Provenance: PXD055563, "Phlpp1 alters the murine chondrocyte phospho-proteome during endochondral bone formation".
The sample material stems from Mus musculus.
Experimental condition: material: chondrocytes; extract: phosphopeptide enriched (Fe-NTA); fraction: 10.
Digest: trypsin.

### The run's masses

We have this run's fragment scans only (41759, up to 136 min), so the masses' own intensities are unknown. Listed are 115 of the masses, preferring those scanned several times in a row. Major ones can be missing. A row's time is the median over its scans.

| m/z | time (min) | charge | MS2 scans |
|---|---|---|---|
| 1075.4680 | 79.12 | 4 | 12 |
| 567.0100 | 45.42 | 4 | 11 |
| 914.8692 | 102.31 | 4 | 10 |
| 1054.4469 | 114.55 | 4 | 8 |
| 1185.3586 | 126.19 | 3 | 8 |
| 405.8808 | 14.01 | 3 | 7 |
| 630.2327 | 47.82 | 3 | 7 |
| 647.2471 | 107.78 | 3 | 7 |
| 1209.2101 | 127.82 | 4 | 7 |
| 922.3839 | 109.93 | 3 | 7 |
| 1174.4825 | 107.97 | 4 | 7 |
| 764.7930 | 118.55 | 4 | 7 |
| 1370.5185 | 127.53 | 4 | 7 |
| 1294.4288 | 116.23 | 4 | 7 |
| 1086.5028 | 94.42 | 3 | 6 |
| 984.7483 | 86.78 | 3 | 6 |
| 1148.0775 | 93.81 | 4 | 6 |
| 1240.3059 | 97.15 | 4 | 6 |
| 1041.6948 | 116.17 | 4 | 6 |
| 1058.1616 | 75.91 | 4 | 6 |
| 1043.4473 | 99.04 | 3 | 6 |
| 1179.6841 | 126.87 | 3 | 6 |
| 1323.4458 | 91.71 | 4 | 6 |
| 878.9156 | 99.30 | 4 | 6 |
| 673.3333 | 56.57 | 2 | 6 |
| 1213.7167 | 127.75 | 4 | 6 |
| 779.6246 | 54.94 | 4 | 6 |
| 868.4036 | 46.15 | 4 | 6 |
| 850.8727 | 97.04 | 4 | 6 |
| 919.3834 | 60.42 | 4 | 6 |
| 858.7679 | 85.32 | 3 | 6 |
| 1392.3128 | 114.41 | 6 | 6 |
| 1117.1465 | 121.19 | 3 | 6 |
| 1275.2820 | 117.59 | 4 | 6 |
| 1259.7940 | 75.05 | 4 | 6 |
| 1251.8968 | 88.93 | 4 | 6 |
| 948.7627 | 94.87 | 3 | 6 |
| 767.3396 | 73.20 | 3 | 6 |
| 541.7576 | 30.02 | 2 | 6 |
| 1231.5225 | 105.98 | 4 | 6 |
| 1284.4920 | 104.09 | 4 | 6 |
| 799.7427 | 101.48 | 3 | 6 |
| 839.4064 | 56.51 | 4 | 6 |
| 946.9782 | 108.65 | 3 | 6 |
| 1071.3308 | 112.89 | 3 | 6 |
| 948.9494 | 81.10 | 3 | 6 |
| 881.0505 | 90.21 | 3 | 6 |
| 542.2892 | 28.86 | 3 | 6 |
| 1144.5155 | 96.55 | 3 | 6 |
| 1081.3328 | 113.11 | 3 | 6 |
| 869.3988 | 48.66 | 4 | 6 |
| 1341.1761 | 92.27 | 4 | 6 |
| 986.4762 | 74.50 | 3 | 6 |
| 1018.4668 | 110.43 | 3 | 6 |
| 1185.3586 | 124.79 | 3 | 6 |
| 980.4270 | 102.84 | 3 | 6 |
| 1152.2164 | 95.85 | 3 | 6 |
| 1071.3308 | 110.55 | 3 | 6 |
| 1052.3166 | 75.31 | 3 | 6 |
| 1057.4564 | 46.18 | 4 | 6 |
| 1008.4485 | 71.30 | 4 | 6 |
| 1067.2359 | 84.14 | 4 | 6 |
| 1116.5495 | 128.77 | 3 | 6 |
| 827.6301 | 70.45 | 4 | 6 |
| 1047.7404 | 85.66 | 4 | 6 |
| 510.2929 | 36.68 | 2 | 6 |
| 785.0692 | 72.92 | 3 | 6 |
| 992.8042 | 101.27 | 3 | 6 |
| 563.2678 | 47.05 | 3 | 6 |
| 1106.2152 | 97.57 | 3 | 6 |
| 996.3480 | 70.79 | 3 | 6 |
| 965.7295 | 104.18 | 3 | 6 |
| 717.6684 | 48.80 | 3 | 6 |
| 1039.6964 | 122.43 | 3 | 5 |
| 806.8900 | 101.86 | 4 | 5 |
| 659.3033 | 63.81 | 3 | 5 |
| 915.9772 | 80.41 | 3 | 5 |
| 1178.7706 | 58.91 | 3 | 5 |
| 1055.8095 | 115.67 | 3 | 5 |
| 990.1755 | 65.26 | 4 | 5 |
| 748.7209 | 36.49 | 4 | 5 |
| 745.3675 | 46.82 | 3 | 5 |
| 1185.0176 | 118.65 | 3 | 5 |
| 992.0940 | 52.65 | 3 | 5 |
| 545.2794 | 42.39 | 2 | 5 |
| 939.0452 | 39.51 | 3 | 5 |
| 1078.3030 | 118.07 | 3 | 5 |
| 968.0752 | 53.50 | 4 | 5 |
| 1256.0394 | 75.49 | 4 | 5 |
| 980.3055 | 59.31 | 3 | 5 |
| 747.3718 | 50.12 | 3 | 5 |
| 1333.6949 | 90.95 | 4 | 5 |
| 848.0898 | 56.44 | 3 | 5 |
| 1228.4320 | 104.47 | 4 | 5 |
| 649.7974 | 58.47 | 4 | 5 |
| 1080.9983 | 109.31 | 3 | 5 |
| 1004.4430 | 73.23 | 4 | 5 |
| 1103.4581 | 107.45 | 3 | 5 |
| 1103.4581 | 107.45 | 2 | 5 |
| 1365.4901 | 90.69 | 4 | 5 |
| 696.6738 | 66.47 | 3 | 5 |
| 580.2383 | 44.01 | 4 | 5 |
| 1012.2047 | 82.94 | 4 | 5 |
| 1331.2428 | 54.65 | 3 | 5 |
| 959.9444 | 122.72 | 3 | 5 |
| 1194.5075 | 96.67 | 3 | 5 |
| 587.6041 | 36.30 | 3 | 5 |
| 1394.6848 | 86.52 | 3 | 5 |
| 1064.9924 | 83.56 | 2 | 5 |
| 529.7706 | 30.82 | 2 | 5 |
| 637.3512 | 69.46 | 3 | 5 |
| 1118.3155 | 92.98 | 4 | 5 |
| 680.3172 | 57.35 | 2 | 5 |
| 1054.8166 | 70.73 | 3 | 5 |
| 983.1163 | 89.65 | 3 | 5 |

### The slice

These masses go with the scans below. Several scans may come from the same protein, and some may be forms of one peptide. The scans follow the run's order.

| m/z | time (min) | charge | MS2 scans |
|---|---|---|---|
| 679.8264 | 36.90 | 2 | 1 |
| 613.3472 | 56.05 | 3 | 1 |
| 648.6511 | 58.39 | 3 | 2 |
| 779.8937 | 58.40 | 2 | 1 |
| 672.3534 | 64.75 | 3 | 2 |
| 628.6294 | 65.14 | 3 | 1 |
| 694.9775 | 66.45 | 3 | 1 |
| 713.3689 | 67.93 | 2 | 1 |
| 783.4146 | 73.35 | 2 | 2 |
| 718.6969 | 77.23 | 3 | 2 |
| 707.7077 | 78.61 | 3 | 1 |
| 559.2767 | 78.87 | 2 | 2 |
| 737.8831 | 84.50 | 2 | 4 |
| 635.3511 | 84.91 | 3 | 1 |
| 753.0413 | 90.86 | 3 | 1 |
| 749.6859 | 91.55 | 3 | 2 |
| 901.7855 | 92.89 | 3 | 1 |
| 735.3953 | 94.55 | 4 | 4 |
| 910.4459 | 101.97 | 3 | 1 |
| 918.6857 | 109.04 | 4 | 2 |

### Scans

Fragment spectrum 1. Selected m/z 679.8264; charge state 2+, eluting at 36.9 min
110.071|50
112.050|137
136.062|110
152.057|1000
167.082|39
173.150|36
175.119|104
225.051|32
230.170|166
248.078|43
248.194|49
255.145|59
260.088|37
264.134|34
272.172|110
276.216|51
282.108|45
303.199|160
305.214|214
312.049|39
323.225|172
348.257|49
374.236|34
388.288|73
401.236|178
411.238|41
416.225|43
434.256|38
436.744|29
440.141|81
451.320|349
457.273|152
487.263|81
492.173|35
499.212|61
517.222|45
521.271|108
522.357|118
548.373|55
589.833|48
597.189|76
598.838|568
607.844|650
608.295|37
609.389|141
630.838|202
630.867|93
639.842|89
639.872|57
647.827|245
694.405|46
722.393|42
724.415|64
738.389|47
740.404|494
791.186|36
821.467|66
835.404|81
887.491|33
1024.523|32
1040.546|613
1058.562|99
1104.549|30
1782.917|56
Best hit: (+304.21)-M(+15.99)S(+79.97)PGVAGSPR, secure
From: Nuclear receptor coactivator 2 (Ncoa2, Q61026)
Peak annotations: y1 175.12 | y2-NH3 255.15 | y2 272.17 | whole tag 305.21 | y4 416.23 | y5 487.26 | b2-H3PO4 521.27 | precursor-H3PO4++ 630.84 | precursor-CH4SO++ 647.83 | y8-H2O 722.39 | y8 740.40

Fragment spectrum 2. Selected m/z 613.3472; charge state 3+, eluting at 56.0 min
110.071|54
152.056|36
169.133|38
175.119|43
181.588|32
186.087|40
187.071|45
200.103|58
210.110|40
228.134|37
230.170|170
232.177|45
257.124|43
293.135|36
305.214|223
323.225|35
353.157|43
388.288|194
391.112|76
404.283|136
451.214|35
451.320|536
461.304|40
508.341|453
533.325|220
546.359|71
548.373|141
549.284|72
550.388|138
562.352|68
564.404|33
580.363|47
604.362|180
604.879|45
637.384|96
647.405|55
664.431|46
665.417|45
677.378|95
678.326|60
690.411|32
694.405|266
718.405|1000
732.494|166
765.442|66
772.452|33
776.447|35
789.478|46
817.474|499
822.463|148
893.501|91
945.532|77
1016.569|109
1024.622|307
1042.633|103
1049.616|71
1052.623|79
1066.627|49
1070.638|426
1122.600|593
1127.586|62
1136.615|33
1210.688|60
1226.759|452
Best hit: (+304.21)-VEANVQAGAGEGK(+304.21), secure
From: AHNAK nucleoprotein (Ahnak, E9Q616)
Peak annotations: AN internal 186.09 | GE internal 187.07 | QA internal 200.10 | VQ internal 228.13 | QAG internal 257.12 | whole tag 305.21 | b1 404.28 | y1 451.32 | y2 508.34 | b2 533.33 | b3 604.36 | y3 637.38 | y4-NH3 677.38 | a4 690.41 | y4 694.41 | b4 718.41 | y5 765.44 | a5 789.48 | b5 817.47 | y6 822.46 | y7 893.50 | b6 945.53 | b7 1016.57

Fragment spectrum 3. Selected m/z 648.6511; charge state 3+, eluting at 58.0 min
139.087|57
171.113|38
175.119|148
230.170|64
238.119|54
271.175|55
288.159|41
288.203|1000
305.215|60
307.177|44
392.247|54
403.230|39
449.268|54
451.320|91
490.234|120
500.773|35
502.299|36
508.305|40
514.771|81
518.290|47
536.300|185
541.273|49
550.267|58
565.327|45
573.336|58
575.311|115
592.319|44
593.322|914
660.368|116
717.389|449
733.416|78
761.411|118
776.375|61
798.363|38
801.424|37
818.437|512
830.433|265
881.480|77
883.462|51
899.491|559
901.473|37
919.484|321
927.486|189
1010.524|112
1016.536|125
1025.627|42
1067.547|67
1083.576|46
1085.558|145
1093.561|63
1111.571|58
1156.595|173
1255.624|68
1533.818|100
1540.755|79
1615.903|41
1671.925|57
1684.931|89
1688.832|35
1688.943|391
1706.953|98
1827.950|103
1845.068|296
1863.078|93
Best hit: (+304.21)-SGSGPAS(+79.97)PTTGSAVDIR, secure
From: AHNAK nucleoprotein (Ahnak, E9Q616)
Peak annotations: AV internal 171.11 | y1 175.12 | y2-NH3 271.18 | y2 288.20 | whole tag 305.22 | b1 392.25 | y3 403.23 | b2 449.27 | y4 502.30 | a3 508.31 | b3-H2O 518.29 | b3 536.30 | a4 565.33 | y5 573.34 | b4-H2O 575.31 | b4 593.32 | y6 660.37 | y7 717.39 | a6 733.42 | b6 761.41 | y8 818.44 | b7-H3PO4 830.43 | y9-H2O 901.47 | y9 919.48 | b8-H3PO4 927.49 | y10 1016.54 | y11-H3PO4 1085.56 | y12-H3PO4 1156.60

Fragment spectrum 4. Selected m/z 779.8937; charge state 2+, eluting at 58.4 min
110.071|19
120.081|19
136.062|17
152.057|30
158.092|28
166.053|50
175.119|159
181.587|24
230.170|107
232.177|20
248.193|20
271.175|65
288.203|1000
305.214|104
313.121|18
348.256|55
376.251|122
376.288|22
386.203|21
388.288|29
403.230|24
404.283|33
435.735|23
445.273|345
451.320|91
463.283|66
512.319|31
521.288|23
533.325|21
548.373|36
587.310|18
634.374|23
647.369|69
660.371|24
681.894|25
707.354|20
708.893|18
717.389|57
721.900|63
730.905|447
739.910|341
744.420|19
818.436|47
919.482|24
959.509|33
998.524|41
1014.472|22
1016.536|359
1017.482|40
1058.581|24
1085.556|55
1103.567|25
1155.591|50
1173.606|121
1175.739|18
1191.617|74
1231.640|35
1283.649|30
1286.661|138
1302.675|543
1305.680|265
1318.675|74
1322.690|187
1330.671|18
Relative to scan 3, this peptide measures about 385.16 Da lighter. Shared peaks include scan 3's y1, y2, y3, y6, y7, y8, y9 and y10. Shifted by that mass: scan 3's b6 to 376.25 (b1 here).
Best hit: (+304.21)-AS(+79.97)PTTGSAVDIR, secure
From: AHNAK nucleoprotein (Ahnak, E9Q616)
Peak annotations: y1-NH3 158.09 | y1 175.12 | y2-NH3 271.18 | y2 288.20 | whole tag 305.21 | a1 348.26 | b1 376.25 | y3-NH3 386.20 | y3 403.23 | b2-H3PO4 445.27 | y6 660.37 | y7 717.39 | precursor-H3PO4++ 730.91 | b5-H3PO4 744.42 | y8 818.44 | y9 919.48 | b8-H3PO4 959.51 | y10-H2O 998.52 | y10 1016.54 | b9-H3PO4 1058.58 | y11-H3PO4 1085.56 | b10-H3PO4 1173.61

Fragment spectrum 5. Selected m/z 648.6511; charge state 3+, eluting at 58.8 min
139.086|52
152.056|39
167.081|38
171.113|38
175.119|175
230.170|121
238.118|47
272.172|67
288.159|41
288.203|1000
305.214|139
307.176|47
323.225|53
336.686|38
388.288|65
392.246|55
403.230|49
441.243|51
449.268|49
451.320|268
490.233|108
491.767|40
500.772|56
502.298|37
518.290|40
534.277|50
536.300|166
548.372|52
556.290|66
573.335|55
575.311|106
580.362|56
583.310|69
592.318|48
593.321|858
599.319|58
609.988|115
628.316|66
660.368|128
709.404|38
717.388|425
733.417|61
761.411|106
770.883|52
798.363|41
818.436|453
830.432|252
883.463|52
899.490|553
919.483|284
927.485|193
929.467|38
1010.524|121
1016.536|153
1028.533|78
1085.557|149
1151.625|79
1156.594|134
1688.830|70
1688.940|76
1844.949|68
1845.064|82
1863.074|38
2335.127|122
The same precursor as scan 3. Recurring here: that scan's y3, y4, y5, y6, y7, y8, y9 and y10.
Best hit: (+304.21)-SGSGPAS(+79.97)PTTGSAVDIR, secure
From: AHNAK nucleoprotein (Ahnak, E9Q616)
Peak annotations: AV internal 171.11 | y1 175.12 | y2 288.20 | whole tag 305.21 | b1 392.25 | y3 403.23 | b2 449.27 | y4 502.30 | b3-H2O 518.29 | b3 536.30 | y5 573.34 | b4-H2O 575.31 | b4 593.32 | y6 660.37 | y7 717.39 | a6 733.42 | b6 761.41 | y8 818.44 | b7-H3PO4 830.43 | y9 919.48 | b8-H3PO4 927.49 | y10 1016.54 | b9-H3PO4 1028.53 | y11-H3PO4 1085.56 | y12-H3PO4 1156.59

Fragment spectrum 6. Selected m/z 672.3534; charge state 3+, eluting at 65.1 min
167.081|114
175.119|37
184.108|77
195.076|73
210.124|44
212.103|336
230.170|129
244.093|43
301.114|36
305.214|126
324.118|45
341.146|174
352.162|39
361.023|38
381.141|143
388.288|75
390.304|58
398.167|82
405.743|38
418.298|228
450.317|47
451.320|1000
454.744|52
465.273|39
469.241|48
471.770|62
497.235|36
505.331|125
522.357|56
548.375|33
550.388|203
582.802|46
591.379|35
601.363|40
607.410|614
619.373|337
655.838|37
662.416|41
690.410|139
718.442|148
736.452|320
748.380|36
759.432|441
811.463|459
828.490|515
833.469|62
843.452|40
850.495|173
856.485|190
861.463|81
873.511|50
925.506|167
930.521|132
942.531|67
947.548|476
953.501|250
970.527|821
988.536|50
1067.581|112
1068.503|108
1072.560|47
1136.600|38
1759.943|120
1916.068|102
Best hit: (+304.21)-LSNAS(+79.97)PNPNEGVK(+304.21), secure
From: RNA polymerase II elongation factor ELL2 (Ell2, Q3UKU1)
Peak annotations: PN-CO internal 184.11 | PN internal 212.10 | NE internal 244.09 | NEG internal 301.11 | whole tag 305.21 | PNE internal 341.15 | a1 390.30 | PNEG internal 398.17 | b1 418.30 | y1 451.32 | y6-H2O++ 465.27 | PNEGV internal 497.24 | b2 505.33 | y2 550.39 | a3 591.38 | b3-H2O 601.36 | y3 607.41 | b3 619.37 | a4 662.42 | b4 690.41 | y4-H2O 718.44 | y4 736.45 | b5-H3PO4 759.43 | y5-NH3 833.47 | y5 850.50 | b6-H3PO4 856.49 | y6-NH3 930.52 | y6 947.55 | b7-H3PO4 970.53 | b8-H3PO4 1067.58 | b7 1068.50

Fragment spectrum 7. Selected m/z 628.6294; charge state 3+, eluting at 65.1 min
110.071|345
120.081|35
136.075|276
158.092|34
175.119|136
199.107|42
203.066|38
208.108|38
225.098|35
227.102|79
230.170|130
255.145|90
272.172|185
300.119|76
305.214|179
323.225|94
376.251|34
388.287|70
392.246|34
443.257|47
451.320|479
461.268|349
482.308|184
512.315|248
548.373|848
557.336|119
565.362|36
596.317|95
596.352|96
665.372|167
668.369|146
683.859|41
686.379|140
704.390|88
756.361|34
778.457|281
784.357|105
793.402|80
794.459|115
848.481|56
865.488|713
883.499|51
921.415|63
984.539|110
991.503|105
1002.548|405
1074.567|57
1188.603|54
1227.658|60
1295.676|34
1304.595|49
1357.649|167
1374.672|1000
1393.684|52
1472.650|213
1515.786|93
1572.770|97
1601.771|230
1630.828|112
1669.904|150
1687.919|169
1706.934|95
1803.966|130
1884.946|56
Best hit: (+304.21)-SS(+79.97)PQHSLS(+79.97)NPLPR, secure
From: Isoform 2 of Serine/threonine-protein kinase tousled-like 2 (Tlk2, O55047-2)
Peak annotations: imm(H) 110.07 | y1-NH3 158.09 | y1 175.12 | y2-NH3 255.15 | y2 272.17 | whole tag 305.21 | b1 392.25 | b2-H3PO4 461.27 | y4 482.31 | y5 596.35 | y6-H3PO4 665.37 | b4-H3PO4 686.38 | a4 756.36 | y7-H3PO4 778.46 | b4 784.36 | y8-H3PO4 865.49 | b5 921.42 | y9-H3PO4 1002.55 | y11-H3PO4 1227.66 | b9-H3PO4 1304.60

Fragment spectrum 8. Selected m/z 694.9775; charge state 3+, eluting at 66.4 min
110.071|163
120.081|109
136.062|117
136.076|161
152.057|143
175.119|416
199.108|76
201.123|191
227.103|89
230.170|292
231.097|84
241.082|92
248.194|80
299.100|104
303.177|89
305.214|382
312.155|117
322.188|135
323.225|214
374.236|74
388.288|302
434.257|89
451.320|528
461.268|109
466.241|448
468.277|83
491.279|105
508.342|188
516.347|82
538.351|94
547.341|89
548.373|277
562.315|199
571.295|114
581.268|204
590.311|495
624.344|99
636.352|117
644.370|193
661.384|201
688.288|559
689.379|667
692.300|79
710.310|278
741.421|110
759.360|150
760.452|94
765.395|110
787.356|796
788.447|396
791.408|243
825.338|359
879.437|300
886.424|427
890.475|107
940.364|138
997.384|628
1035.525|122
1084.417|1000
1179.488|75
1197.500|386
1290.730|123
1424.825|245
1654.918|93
Best hit: (+304.21)-SS(+79.97)EVVLSGDDEDYQR, uncertain; or (+304.21)-S(+79.97)SEVVLSGDDEDYQR, uncertain
These differ only in where the modification sits.
From: AHNAK nucleoprotein (Ahnak, E9Q616)
Peak annotations (best match): imm(Y) 136.08 | y1 175.12 | LS internal 201.12 | y2 303.18 | whole tag 305.21 | b2-H3PO4 461.27 | y3 466.24 | y4 581.27 | b3-H3PO4 590.31 | b3 688.29 | b4-H3PO4 689.38 | y5-H2O 692.30 | y5 710.31 | a4 759.36 | b4 787.36 | b5-H3PO4 788.45 | y6 825.34 | b5 886.42 | y7 940.36 | y8 997.38 | y9 1084.42 | y10-H2O 1179.49 | y10 1197.50

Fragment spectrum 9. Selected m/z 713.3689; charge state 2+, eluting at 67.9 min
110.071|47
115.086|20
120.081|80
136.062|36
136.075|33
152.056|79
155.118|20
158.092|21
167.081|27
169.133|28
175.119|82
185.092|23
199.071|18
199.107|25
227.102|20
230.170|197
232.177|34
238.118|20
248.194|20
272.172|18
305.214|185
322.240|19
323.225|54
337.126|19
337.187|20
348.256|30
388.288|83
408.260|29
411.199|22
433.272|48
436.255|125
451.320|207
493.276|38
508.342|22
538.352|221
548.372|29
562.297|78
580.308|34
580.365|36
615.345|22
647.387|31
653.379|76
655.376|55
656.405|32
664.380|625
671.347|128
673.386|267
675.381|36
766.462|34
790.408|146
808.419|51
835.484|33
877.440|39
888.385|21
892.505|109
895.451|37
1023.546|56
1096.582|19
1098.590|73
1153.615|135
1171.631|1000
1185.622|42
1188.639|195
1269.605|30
Best hit: (+304.21)-MGS(+79.97)LDSK(+304.21), secure
From: Nuclear receptor coactivator 2 (Ncoa2, Q61026)
Peak annotations: whole tag 305.21 | a1 408.26 | b1 436.26 | y1 451.32 | b2 493.28 | y2 538.35 | b3-H3PO4 562.30 | y3 653.38 | precursor-H3PO4++ 664.38 | b4-H3PO4 675.38 | y4 766.46 | b5-H3PO4 790.41 | y5-H3PO4 835.48 | b6-H3PO4 877.44 | b5 888.39 | y6-H3PO4 892.51

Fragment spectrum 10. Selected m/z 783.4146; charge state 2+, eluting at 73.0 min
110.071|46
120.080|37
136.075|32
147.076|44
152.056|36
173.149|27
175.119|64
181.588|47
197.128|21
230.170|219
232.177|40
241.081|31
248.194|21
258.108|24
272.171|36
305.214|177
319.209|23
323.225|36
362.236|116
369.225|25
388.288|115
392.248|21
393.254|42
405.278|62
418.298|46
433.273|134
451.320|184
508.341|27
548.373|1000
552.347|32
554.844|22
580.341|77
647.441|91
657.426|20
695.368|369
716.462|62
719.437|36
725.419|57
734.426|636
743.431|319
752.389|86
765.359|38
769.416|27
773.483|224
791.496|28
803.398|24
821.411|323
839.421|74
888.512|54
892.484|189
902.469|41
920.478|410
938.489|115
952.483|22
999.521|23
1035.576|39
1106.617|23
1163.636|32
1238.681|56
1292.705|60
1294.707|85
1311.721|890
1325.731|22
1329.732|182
Best hit: (+304.21)-GAFDGS(+79.97)VPK(+304.21), secure
From: AHNAK nucleoprotein (Ahnak, E9Q616)
Peak annotations: imm(F) 120.08 | VP internal 197.13 | whole tag 305.21 | b1 362.24 | a2 405.28 | b2 433.27 | y1 451.32 | y2 548.37 | a3 552.35 | b3 580.34 | y3 647.44 | b4 695.37 | y4-H3PO4 716.46 | precursor-H3PO4++ 734.43 | b5 752.39 | y5-H3PO4 773.48 | b6-H3PO4 821.41 | y6-H3PO4 888.51 | b7-H3PO4 920.48 | y7-H3PO4 1035.58 | y8-H3PO4 1106.62

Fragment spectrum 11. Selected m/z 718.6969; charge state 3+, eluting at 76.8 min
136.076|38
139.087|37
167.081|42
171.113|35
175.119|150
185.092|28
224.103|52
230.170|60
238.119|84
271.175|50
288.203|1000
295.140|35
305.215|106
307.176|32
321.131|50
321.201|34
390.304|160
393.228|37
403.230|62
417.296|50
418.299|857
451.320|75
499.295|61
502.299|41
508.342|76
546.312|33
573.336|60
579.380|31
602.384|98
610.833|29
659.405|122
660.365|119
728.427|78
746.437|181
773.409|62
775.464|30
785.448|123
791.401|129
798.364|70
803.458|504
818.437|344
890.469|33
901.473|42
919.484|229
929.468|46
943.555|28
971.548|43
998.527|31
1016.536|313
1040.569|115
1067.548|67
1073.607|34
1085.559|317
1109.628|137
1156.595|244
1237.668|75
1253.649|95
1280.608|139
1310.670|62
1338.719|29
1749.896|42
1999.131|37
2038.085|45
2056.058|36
Against scan 3, this peptide measures about 210.14 Da heavier. Recurring here: that scan's y2, y3, y4, y5, y6, y8, y9 and y10. Shifted by that mass: that scan's b1 to 602.38 (b3 here), b2 to 659.41 (b4 here), b3 to 746.44 (b5 here), b4 to 803.46 (b6 here), b6 to 971.55 (b8 here).
Best hit: (+304.21)-LPSGSGPAS(+79.97)PTTGSAVDIR, secure
From: AHNAK nucleoprotein (Ahnak, E9Q616)
Peak annotations: PS-H2O internal 167.08 | AV internal 171.11 | y1 175.12 | PS internal 185.09 | y2-NH3 271.18 | y2 288.20 | whole tag 305.22 | a1 390.30 | y3 403.23 | b1 418.30 | y4 502.30 | y5 573.34 | b3 602.38 | b4 659.41 | y6 660.37 | b5-H2O 728.43 | b5 746.44 | a6 775.46 | b6-H2O 785.45 | b6 803.46 | y8 818.44 | y9-H2O 901.47 | y9 919.48 | a8 943.56 | b8 971.55 | y10-H2O 998.53 | y10 1016.54 | b9-H3PO4 1040.57 | y11-H3PO4 1085.56 | y12-H3PO4 1156.60 | y13-H3PO4 1253.65 | y14-H3PO4 1310.67

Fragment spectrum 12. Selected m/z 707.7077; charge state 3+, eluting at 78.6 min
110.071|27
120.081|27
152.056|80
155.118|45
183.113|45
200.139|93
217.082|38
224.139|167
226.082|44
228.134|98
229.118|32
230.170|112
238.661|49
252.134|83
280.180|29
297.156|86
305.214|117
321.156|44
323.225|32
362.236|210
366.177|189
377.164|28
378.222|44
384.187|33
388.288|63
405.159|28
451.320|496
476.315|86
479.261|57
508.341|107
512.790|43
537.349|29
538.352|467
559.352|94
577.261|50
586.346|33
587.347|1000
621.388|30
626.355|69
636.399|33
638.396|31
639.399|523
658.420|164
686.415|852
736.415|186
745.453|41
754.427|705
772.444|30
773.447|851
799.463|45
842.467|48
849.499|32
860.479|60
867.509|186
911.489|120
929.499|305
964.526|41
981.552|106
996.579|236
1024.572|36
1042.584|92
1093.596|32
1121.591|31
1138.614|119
Best hit: (+304.21)-GPQVSSS(+79.97)LNLDTSK(+304.21), probable
From: AHNAK nucleoprotein (Ahnak, E9Q616)
Peak annotations: QV-CO internal 200.14 | DT internal 217.08 | QV internal 228.13 | LD internal 229.12 | whole tag 305.21 | b1 362.24 | y1 451.32 | y2 538.35 | a3 559.35 | b3 587.35 | y3-H2O 621.39 | y3 639.40 | a4 658.42 | b4 686.42 | y4-H2O 736.42 | a5 745.45 | y4 754.43 | b5 773.45 | b6-H2O 842.47 | y5-H2O 849.50 | b6 860.48 | y5 867.51 | b7-H3PO4 929.50 | y6-NH3 964.53 | y6 981.55 | b8-H3PO4 1042.58

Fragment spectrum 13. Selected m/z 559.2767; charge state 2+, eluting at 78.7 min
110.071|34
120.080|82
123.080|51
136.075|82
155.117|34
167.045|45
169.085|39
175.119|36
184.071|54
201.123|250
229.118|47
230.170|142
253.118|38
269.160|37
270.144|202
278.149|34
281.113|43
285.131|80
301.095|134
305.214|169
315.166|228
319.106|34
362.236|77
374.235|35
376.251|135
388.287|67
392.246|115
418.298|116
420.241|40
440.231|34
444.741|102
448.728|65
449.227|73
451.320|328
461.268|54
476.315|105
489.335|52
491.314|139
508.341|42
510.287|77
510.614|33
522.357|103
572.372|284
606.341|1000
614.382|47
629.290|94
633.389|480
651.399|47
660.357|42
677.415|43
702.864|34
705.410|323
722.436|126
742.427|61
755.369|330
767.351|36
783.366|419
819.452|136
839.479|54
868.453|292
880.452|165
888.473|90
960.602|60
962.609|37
Best hit: (+304.21)-SVDVNS(+79.97)L, secure
From: LIM and senescent cell antigen-like-containing domain protein 2 (Lims2, Q91XD2)
Peak annotations: y2-H3PO4 201.12 | whole tag 305.21 | y3-H3PO4 315.17 | b1 392.25 | b2 491.31 | precursor-H3PO4++ 510.29 | b3 606.34 | a4 677.42 | b4 705.41 | b5 819.45 | b6-H3PO4 888.47

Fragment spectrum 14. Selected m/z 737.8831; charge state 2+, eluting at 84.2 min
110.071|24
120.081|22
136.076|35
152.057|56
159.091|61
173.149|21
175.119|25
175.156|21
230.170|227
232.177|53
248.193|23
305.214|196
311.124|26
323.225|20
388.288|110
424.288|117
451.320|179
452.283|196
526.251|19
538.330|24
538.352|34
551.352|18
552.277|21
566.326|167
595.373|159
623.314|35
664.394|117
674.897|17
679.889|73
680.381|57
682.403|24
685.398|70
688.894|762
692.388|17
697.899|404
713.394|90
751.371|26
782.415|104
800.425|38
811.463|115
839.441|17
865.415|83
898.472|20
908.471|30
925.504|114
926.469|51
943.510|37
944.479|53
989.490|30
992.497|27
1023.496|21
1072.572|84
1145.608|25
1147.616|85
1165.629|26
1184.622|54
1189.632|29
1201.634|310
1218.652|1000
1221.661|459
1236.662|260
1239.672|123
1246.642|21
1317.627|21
Best hit: (+304.21)-FNFS(+79.97)GSK(+304.21), secure
From: AHNAK nucleoprotein (Ahnak, E9Q616)
Peak annotations: imm(F) 120.08 | whole tag 305.21 | a1 424.29 | y1 451.32 | b1 452.28 | a2 538.33 | y2 538.35 | b2 566.33 | y3 595.37 | y4-H3PO4 664.39 | a3 685.40 | precursor-H3PO4++ 688.89 | b3 713.39 | b4-H3PO4 782.42 | y5-H3PO4 811.46 | b5-H3PO4 839.44 | y6-H3PO4 925.50 | b6-H3PO4 926.47

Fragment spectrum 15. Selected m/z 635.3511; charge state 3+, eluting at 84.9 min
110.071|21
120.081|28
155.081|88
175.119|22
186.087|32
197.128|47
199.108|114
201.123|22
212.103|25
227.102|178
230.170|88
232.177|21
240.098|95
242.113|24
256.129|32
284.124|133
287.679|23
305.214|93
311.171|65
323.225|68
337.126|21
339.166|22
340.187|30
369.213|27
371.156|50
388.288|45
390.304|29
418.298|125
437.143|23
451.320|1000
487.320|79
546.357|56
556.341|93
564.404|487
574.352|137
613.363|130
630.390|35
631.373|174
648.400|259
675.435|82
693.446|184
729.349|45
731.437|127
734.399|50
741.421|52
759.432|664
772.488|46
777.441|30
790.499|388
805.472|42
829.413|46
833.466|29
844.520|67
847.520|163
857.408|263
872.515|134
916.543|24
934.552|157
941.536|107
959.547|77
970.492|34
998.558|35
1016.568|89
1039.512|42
Best hit: (+304.21)-LS(+79.97)SGQISGPEIK(+304.21), favoured; or (+304.21)-LSS(+79.97)GQISGPEIK(+304.21), outside chance
These differ only in where the modification sits.
From: AHNAK nucleoprotein (Ahnak, E9Q616)
Peak annotations (best match): GP internal 155.08 | GQ internal 186.09 | PE-CO internal 199.11 | IS internal 201.12 | PE internal 227.10 | SGP internal 242.11 | GPE internal 284.12 | whole tag 305.21 | PEI internal 340.19 | SGPE internal 371.16 | a1 390.30 | b1 418.30 | y1 451.32 | b2-H3PO4 487.32 | y2 564.40 | b3-H3PO4 574.35 | b4-H3PO4 631.37 | y3-H2O 675.44 | y3 693.45 | b4 729.35 | b5-H3PO4 759.43 | y4-H2O 772.49 | y4 790.50 | a5 829.41 | y5 847.52 | b5 857.41 | b6-H3PO4 872.52 | y6-H2O 916.54 | y6 934.55 | b7-H3PO4 959.55 | b6 970.49 | b8-H3PO4 1016.57 | b7-H2O 1039.51

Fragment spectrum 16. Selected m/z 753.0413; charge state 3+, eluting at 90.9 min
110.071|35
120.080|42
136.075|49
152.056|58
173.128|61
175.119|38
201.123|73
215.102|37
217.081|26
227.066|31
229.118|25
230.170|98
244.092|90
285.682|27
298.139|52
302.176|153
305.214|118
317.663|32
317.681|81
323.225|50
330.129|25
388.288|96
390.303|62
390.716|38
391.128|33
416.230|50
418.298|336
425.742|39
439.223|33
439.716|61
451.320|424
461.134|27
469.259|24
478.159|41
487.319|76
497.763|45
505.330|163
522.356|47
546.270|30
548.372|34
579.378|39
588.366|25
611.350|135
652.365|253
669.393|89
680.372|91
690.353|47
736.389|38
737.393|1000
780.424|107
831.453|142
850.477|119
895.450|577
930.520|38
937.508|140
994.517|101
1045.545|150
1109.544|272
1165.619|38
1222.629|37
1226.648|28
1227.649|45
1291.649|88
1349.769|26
Best hit: (+304.21)-ISM(+15.99)QDVDLSLGS(+79.97)C(+57.02)K(+304.21), secure
From: AHNAK nucleoprotein (Ahnak, E9Q616)
Peak annotations: LS-CO internal 173.13 | LS internal 201.12 | DV internal 215.10 | DL internal 229.12 | QD internal 244.09 | whole tag 305.21 | DVD internal 330.13 | a1 390.30 | M(+15.99)QD internal 391.13 | b1 418.30 | y5-H3PO4++ 425.74 | y1 451.32 | y6-H3PO4++ 469.26 | SM(+15.99)QD internal 478.16 | b2-H2O 487.32 | b2 505.33 | b3-CH4SO 588.37 | y2 611.35 | b3 652.37 | y3-H3PO4 680.37 | y4-H3PO4 737.39 | b4 780.42 | b5-CH4SO 831.45 | y5-H3PO4 850.48 | b5 895.45 | b6-CH4SO 930.52 | y6-H3PO4 937.51 | b6 994.52 | b7-CH4SO 1045.55 | b7 1109.54 | y8-H3PO4 1165.62 | b8 1222.63 | b9-H2O 1291.65

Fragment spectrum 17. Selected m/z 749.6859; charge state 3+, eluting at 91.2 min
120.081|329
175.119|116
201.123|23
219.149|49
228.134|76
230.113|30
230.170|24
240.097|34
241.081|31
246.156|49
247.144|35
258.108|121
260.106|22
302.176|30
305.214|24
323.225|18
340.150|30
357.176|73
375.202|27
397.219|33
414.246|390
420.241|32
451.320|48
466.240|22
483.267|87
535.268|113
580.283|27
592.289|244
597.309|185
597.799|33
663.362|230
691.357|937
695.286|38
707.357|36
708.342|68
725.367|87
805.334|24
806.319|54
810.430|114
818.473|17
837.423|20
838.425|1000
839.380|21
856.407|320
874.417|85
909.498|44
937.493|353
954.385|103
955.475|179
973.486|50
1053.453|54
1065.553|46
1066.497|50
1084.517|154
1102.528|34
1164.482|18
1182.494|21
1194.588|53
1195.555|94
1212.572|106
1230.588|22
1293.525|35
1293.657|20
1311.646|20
Best hit: (+304.21)-DDGVFVQEVMQNS(+79.97)PAAR, secure
From: AHNAK nucleoprotein (Ahnak, E9Q616)
Peak annotations: imm(F) 120.08 | y1 175.12 | VF-CO internal 219.15 | VQ internal 228.13 | QE-CO internal 230.11 | QE-H2O internal 240.10 | y2 246.16 | VF internal 247.14 | QE internal 258.11 | MQ internal 260.11 | whole tag 305.21 | VQE internal 357.18 | FVQ internal 375.20 | y4-NH3 397.22 | y4 414.25 | b1 420.24 | y5-H3PO4 483.27 | b2 535.27 | b3 592.29 | y6-H3PO4 597.31 | a4 663.36 | b4 691.36 | y6 695.29 | y7-H3PO4 725.37 | y7-H2O 805.33 | y7-NH3 806.32 | a5 810.43 | b5 838.43 | y8-H3PO4 856.41 | a6 909.50 | b6 937.49 | y8 954.39 | y9-H3PO4 955.48 | y9 1053.45 | b7 1065.55 | y10-H3PO4 1084.52 | y10-H2O 1164.48 | y10 1182.49 | b8 1194.59 | y11-H3PO4 1212.57 | y11-NH3 1293.53 | b9 1293.66 | y12-H3PO4 1311.65

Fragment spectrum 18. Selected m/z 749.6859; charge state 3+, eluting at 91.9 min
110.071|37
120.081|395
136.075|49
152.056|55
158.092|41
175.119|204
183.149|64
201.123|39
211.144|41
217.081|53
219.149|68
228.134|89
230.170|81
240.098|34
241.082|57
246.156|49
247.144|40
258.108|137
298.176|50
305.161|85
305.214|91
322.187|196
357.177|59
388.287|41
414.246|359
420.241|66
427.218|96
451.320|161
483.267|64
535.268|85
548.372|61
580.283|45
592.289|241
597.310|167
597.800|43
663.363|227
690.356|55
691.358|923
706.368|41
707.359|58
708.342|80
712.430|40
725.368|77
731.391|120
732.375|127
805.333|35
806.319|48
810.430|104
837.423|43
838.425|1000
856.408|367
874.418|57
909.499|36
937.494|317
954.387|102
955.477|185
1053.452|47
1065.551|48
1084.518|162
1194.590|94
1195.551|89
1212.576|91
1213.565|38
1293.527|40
Same precursor as scan 17. Recurring here: scan 17's b6, b7, b8, y1, y2, y4, y8 and y9.
Best hit: (+304.21)-DDGVFVQEVMQNS(+79.97)PAAR, secure
From: AHNAK nucleoprotein (Ahnak, E9Q616)
Peak annotations: imm(F) 120.08 | y1-NH3 158.09 | y1 175.12 | VF-CO internal 219.15 | VQ internal 228.13 | QE-H2O internal 240.10 | y2 246.16 | VF internal 247.14 | QE internal 258.11 | whole tag 305.21 | VQE internal 357.18 | y4 414.25 | b1 420.24 | y5-H3PO4 483.27 | b2 535.27 | b3 592.29 | y6-H3PO4 597.31 | a4 663.36 | b4 691.36 | y7-H3PO4 725.37 | y7-H2O 805.33 | y7-NH3 806.32 | a5 810.43 | b5 838.43 | y8-H3PO4 856.41 | a6 909.50 | b6 937.49 | y8 954.39 | y9-H3PO4 955.48 | y9 1053.45 | b7 1065.55 | y10-H3PO4 1084.52 | b8 1194.59 | y11-H3PO4 1212.58 | y11-NH3 1293.53

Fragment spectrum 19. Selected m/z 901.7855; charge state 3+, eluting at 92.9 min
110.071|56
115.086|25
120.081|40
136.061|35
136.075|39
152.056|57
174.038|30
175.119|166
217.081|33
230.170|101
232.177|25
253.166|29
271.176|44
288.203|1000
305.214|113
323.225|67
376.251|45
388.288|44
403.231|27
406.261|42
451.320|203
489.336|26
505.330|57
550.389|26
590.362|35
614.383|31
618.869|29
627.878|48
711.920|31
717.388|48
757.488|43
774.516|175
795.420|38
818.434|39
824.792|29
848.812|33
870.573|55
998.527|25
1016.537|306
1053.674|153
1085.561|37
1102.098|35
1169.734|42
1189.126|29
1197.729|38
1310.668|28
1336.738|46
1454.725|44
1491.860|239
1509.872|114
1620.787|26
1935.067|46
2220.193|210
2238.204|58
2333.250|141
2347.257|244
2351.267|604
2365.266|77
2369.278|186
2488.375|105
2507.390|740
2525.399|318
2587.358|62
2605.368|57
Relative to scan 11, this peptide measures about 549.27 Da heavier. The peaks in common include that scan's y1, y2, y3, y8 and y10.
Best hit: (+304.21)-TVIRLPS(+79.97)GSGPAS(+79.97)PTTGSAVDIR, probable; or (+304.21)-TVIRLPSGS(+79.97)GPAS(+79.97)PTTGSAVDIR, outside chance
These differ only in where the modification sits.
From: AHNAK nucleoprotein (Ahnak, E9Q616)
Peak annotations (best match): y1 175.12 | y2-NH3 271.18 | y2 288.20 | whole tag 305.21 | y3 403.23 | b1 406.26 | b2 505.33 | b10-H3PO4++ 627.88 | b12-H3PO4++ 711.92 | y7 717.39 | b4-NH3 757.49 | b4 774.52 | b13-H3PO4++ 795.42 | y8 818.43 | b5-NH3 870.57 | y10-H2O 998.53 | y10 1016.54 | b7-H3PO4 1053.67 | y11-H3PO4 1085.56 | b9-H3PO4 1197.73 | y14-H3PO4 1310.67 | y16-H3PO4 1454.73

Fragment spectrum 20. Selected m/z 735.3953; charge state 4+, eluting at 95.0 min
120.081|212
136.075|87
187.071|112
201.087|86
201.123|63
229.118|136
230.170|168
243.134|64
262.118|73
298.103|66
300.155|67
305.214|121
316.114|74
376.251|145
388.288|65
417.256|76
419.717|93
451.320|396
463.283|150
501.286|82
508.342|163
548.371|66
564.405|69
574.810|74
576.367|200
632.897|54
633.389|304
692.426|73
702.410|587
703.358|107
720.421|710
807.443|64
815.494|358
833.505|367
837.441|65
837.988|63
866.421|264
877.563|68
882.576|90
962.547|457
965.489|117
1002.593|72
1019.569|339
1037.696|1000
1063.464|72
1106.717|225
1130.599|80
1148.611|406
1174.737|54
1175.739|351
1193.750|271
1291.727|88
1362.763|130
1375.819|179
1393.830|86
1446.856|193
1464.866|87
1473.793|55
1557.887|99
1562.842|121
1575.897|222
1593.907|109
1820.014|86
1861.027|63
Best hit: (+304.21)-ASLGSLEGEVEAEASS(+79.97)PK(+304.21)GK(+304.21), probable
From: AHNAK nucleoprotein (Ahnak, E9Q616)
Peak annotations: EG internal 187.07 | EA internal 201.09 | SL internal 201.12 | EV internal 229.12 | LE internal 243.13 | EGE-H2O internal 298.10 | LEG internal 300.16 | whole tag 305.21 | EGE internal 316.11 | b1 376.25 | y1 451.32 | b2 463.28 | y2 508.34 | a3 548.37 | b3 576.37 | y7-H3PO4++ 632.90 | b4 633.39 | a5 692.43 | b5-H2O 702.41 | b5 720.42 | b6-H2O 815.49 | b6 833.51 | y10-H2O++ 837.44 | b7 962.55 | b8 1019.57 | y4 1037.70 | y5-H3PO4 1106.72 | b9-H2O 1130.60 | b9 1148.61 | y6-H3PO4 1193.75 | y6 1291.73 | y7 1362.76 | y8-H3PO4 1393.83 | y9-H3PO4 1464.87 | y8-H2O 1473.79 | y9 1562.84 | y10-H3PO4 1593.91

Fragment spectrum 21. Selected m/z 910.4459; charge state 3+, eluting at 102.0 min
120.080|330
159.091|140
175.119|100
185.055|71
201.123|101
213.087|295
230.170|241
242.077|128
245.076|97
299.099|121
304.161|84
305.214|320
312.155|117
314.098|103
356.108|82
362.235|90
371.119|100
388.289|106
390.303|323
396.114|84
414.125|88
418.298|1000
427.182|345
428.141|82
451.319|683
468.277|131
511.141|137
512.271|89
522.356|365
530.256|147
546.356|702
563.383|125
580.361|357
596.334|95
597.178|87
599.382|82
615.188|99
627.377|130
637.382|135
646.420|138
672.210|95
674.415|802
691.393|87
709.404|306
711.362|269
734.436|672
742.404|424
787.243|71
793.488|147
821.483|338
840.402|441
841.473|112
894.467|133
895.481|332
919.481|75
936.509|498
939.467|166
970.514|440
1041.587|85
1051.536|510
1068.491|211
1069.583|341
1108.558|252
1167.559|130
Best hit: (+304.21)-GPS(+79.97)VDVEVPDVDLEC(+57.02)PDAK(+304.21), secure
From: AHNAK nucleoprotein (Ahnak, E9Q616)
Peak annotations: whole tag 305.21 | VPD internal 312.16 | b1 362.24 | PDVD internal 427.18 | y1 451.32 | y2 522.36 | b4-H3PO4 627.38 | y3 637.38 | y4 734.44 | b5-H3PO4 742.40 | b6-H3PO4 841.47 | y5 894.47 | b7-H3PO4 970.51 | b7 1068.49 | b8-H3PO4 1069.58 | b8 1167.56

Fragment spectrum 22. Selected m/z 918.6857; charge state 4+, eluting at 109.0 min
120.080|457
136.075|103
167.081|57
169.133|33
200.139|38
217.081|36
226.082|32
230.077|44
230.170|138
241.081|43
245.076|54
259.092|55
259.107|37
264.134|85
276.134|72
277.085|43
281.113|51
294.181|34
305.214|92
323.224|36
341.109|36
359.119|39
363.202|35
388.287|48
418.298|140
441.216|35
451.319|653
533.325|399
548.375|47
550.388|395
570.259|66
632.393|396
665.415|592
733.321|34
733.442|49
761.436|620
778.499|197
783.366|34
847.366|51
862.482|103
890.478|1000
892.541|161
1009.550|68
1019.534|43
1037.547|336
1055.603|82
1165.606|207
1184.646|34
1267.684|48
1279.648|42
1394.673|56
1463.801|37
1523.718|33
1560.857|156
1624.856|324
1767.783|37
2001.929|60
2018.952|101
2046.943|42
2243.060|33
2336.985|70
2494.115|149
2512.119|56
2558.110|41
Best hit: (+304.21)-LDVEEFQNDEEDLS(+79.97)PPVM(+15.99)EYNIDVK(+304.21), secure
From: E3 ubiquitin-protein ligase DZIP3 (Dzip3, Q7TPV2)
Peak annotations: imm(F) 120.08 | imm(Y) 136.08 | DE-CO internal 217.08 | ND internal 230.08 | EE-H2O internal 241.08 | DE internal 245.08 | EE internal 259.09 | FQ internal 276.13 | M(+15.99)E internal 277.09 | PPV internal 294.18 | whole tag 305.21 | NDE-H2O internal 341.11 | NDE internal 359.12 | b1 418.30 | PPVM(+15.99) internal 441.22 | y1 451.32 | b2 533.33 | y2 550.39 | PPVM(+15.99)E internal 570.26 | b3 632.39 | y3 665.42 | PPVM(+15.99)EY internal 733.32 | a4 733.44 | b4 761.44 | y4 778.50 | a5 862.48 | b5 890.48 | y5 892.54 | a6 1009.55 | b6-H2O 1019.53 | b6 1037.55 | y6 1055.60 | b7 1165.61 | y7 1184.65 | y8-CH4SO 1267.68 | b8 1279.65 | b9 1394.67 | y10-CH4SO 1463.80 | b10 1523.72 | y11-CH4SO 1560.86 | y11 1624.86 | b12 1767.78 | b15-H3PO4 2046.94 | b17-H3PO4 2243.06

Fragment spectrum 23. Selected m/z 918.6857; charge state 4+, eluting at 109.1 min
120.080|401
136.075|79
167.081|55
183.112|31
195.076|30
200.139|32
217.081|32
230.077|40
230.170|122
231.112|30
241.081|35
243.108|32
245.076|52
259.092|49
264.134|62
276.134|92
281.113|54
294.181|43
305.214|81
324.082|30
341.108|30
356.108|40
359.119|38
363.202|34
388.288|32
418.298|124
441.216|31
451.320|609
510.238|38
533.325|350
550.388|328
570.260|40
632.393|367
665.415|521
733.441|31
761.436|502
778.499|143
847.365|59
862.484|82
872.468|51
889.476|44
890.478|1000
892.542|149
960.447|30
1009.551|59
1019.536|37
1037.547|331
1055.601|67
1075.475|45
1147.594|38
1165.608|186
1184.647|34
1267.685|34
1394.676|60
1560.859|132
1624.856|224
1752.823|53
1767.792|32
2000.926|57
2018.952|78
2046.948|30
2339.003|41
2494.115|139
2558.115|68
The same precursor as scan 22 and at about the same time. The peaks in common include that scan's y1, y2, y3, y4, y5, y6, y7 and y11.
Best hit: (+304.21)-LDVEEFQNDEEDLS(+79.97)PPVM(+15.99)EYNIDVK(+304.21), secure
From: E3 ubiquitin-protein ligase DZIP3 (Dzip3, Q7TPV2)
Peak annotations: imm(F) 120.08 | imm(Y) 136.08 | DE-CO internal 217.08 | ND internal 230.08 | EE-H2O internal 241.08 | QN internal 243.11 | DE internal 245.08 | EE internal 259.09 | FQ internal 276.13 | PPV internal 294.18 | whole tag 305.21 | NDE-H2O internal 341.11 | NDE internal 359.12 | b1 418.30 | PPVM(+15.99) internal 441.22 | y1 451.32 | b2 533.33 | y2 550.39 | PPVM(+15.99)E internal 570.26 | b3 632.39 | y3 665.42 | a4 733.44 | b4 761.44 | y4 778.50 | a5 862.48 | b5-H2O 872.47 | b5 890.48 | y5 892.54 | a6 1009.55 | b6-H2O 1019.54 | b6 1037.55 | y6 1055.60 | b7-H2O 1147.59 | b7 1165.61 | y7 1184.65 | y8-CH4SO 1267.69 | b9 1394.68 | y11-CH4SO 1560.86 | y11 1624.86 | b12 1767.79 | b15-H3PO4 2046.95

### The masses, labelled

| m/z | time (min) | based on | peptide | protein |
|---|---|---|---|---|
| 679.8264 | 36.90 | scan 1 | (+304.21)-M(+15.99)S(+79.97)PGVAGSPR | Ncoa2 |
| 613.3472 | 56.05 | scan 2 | (+304.21)-VEANVQAGAGEGK(+304.21) | Ahnak |
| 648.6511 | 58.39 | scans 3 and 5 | (+304.21)-SGSGPAS(+79.97)PTTGSAVDIR | Ahnak |
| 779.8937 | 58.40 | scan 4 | (+304.21)-AS(+79.97)PTTGSAVDIR | Ahnak |
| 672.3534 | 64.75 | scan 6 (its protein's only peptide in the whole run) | (+304.21)-LSNAS(+79.97)PNPNEGVK(+304.21) | Ell2 (rests on one peptide) |
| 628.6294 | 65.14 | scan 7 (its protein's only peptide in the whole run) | (+304.21)-SS(+79.97)PQHSLS(+79.97)NPLPR | Tlk2 (rests on one peptide) |
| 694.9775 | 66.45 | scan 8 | (+304.21)-SS(+79.97)EVVLSGDDEDYQR (site uncertain) | Ahnak |
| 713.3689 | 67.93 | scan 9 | (+304.21)-MGS(+79.97)LDSK(+304.21) | Ncoa2 |
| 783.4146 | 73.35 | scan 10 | (+304.21)-GAFDGS(+79.97)VPK(+304.21) | Ahnak |
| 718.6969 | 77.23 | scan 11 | (+304.21)-LPSGSGPAS(+79.97)PTTGSAVDIR | Ahnak |
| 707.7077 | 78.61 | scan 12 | (+304.21)-GPQVSSS(+79.97)LNLDTSK(+304.21) | Ahnak |
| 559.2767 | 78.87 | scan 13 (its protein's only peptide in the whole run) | (+304.21)-SVDVNS(+79.97)L | Lims2 (rests on one peptide) |
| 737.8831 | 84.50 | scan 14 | (+304.21)-FNFS(+79.97)GSK(+304.21) | Ahnak |
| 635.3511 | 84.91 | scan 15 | (+304.21)-LS(+79.97)SGQISGPEIK(+304.21) (site uncertain) | Ahnak |
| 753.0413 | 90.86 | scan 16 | (+304.21)-ISM(+15.99)QDVDLSLGS(+79.97)C(+57.02)K(+304.21) | Ahnak |
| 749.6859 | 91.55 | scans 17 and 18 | (+304.21)-DDGVFVQEVMQNS(+79.97)PAAR | Ahnak |
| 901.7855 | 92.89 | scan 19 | (+304.21)-TVIRLPS(+79.97)GSGPAS(+79.97)PTTGSAVDIR (site uncertain) | Ahnak |
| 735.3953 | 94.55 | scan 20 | (+304.21)-ASLGSLEGEVEAEASS(+79.97)PK(+304.21)GK(+304.21) | Ahnak |
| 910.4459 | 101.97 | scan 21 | (+304.21)-GPS(+79.97)VDVEVPDVDLEC(+57.02)PDAK(+304.21) | Ahnak |
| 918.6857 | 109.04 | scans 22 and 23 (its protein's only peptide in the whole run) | (+304.21)-LDVEEFQNDEEDLS(+79.97)PPVM(+15.99)EYNIDVK(+304.21) | Dzip3 (rests on one peptide) |

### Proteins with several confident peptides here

- Scans 1 and 9: 2 peptides of Nuclear receptor coactivator 2 (Ncoa2, Q61026). These scans cover residues 492-501 and 577-583 of its 1462 residues.
- Scans 2, 3, 4, 5, 8, 10, 11, 12, 14, 15, 16, 17, 18, 19, 20 and 21: 14 peptides of AHNAK nucleoprotein (Ahnak, E9Q616). These scans cover residues 30-46, 110-124, 205-227, 506-519, 1998-2016, 3085-3091, 4643-4651, 5286-5297, 5372-5385, 5460-5472 and 5521-5540 of its 5656 residues.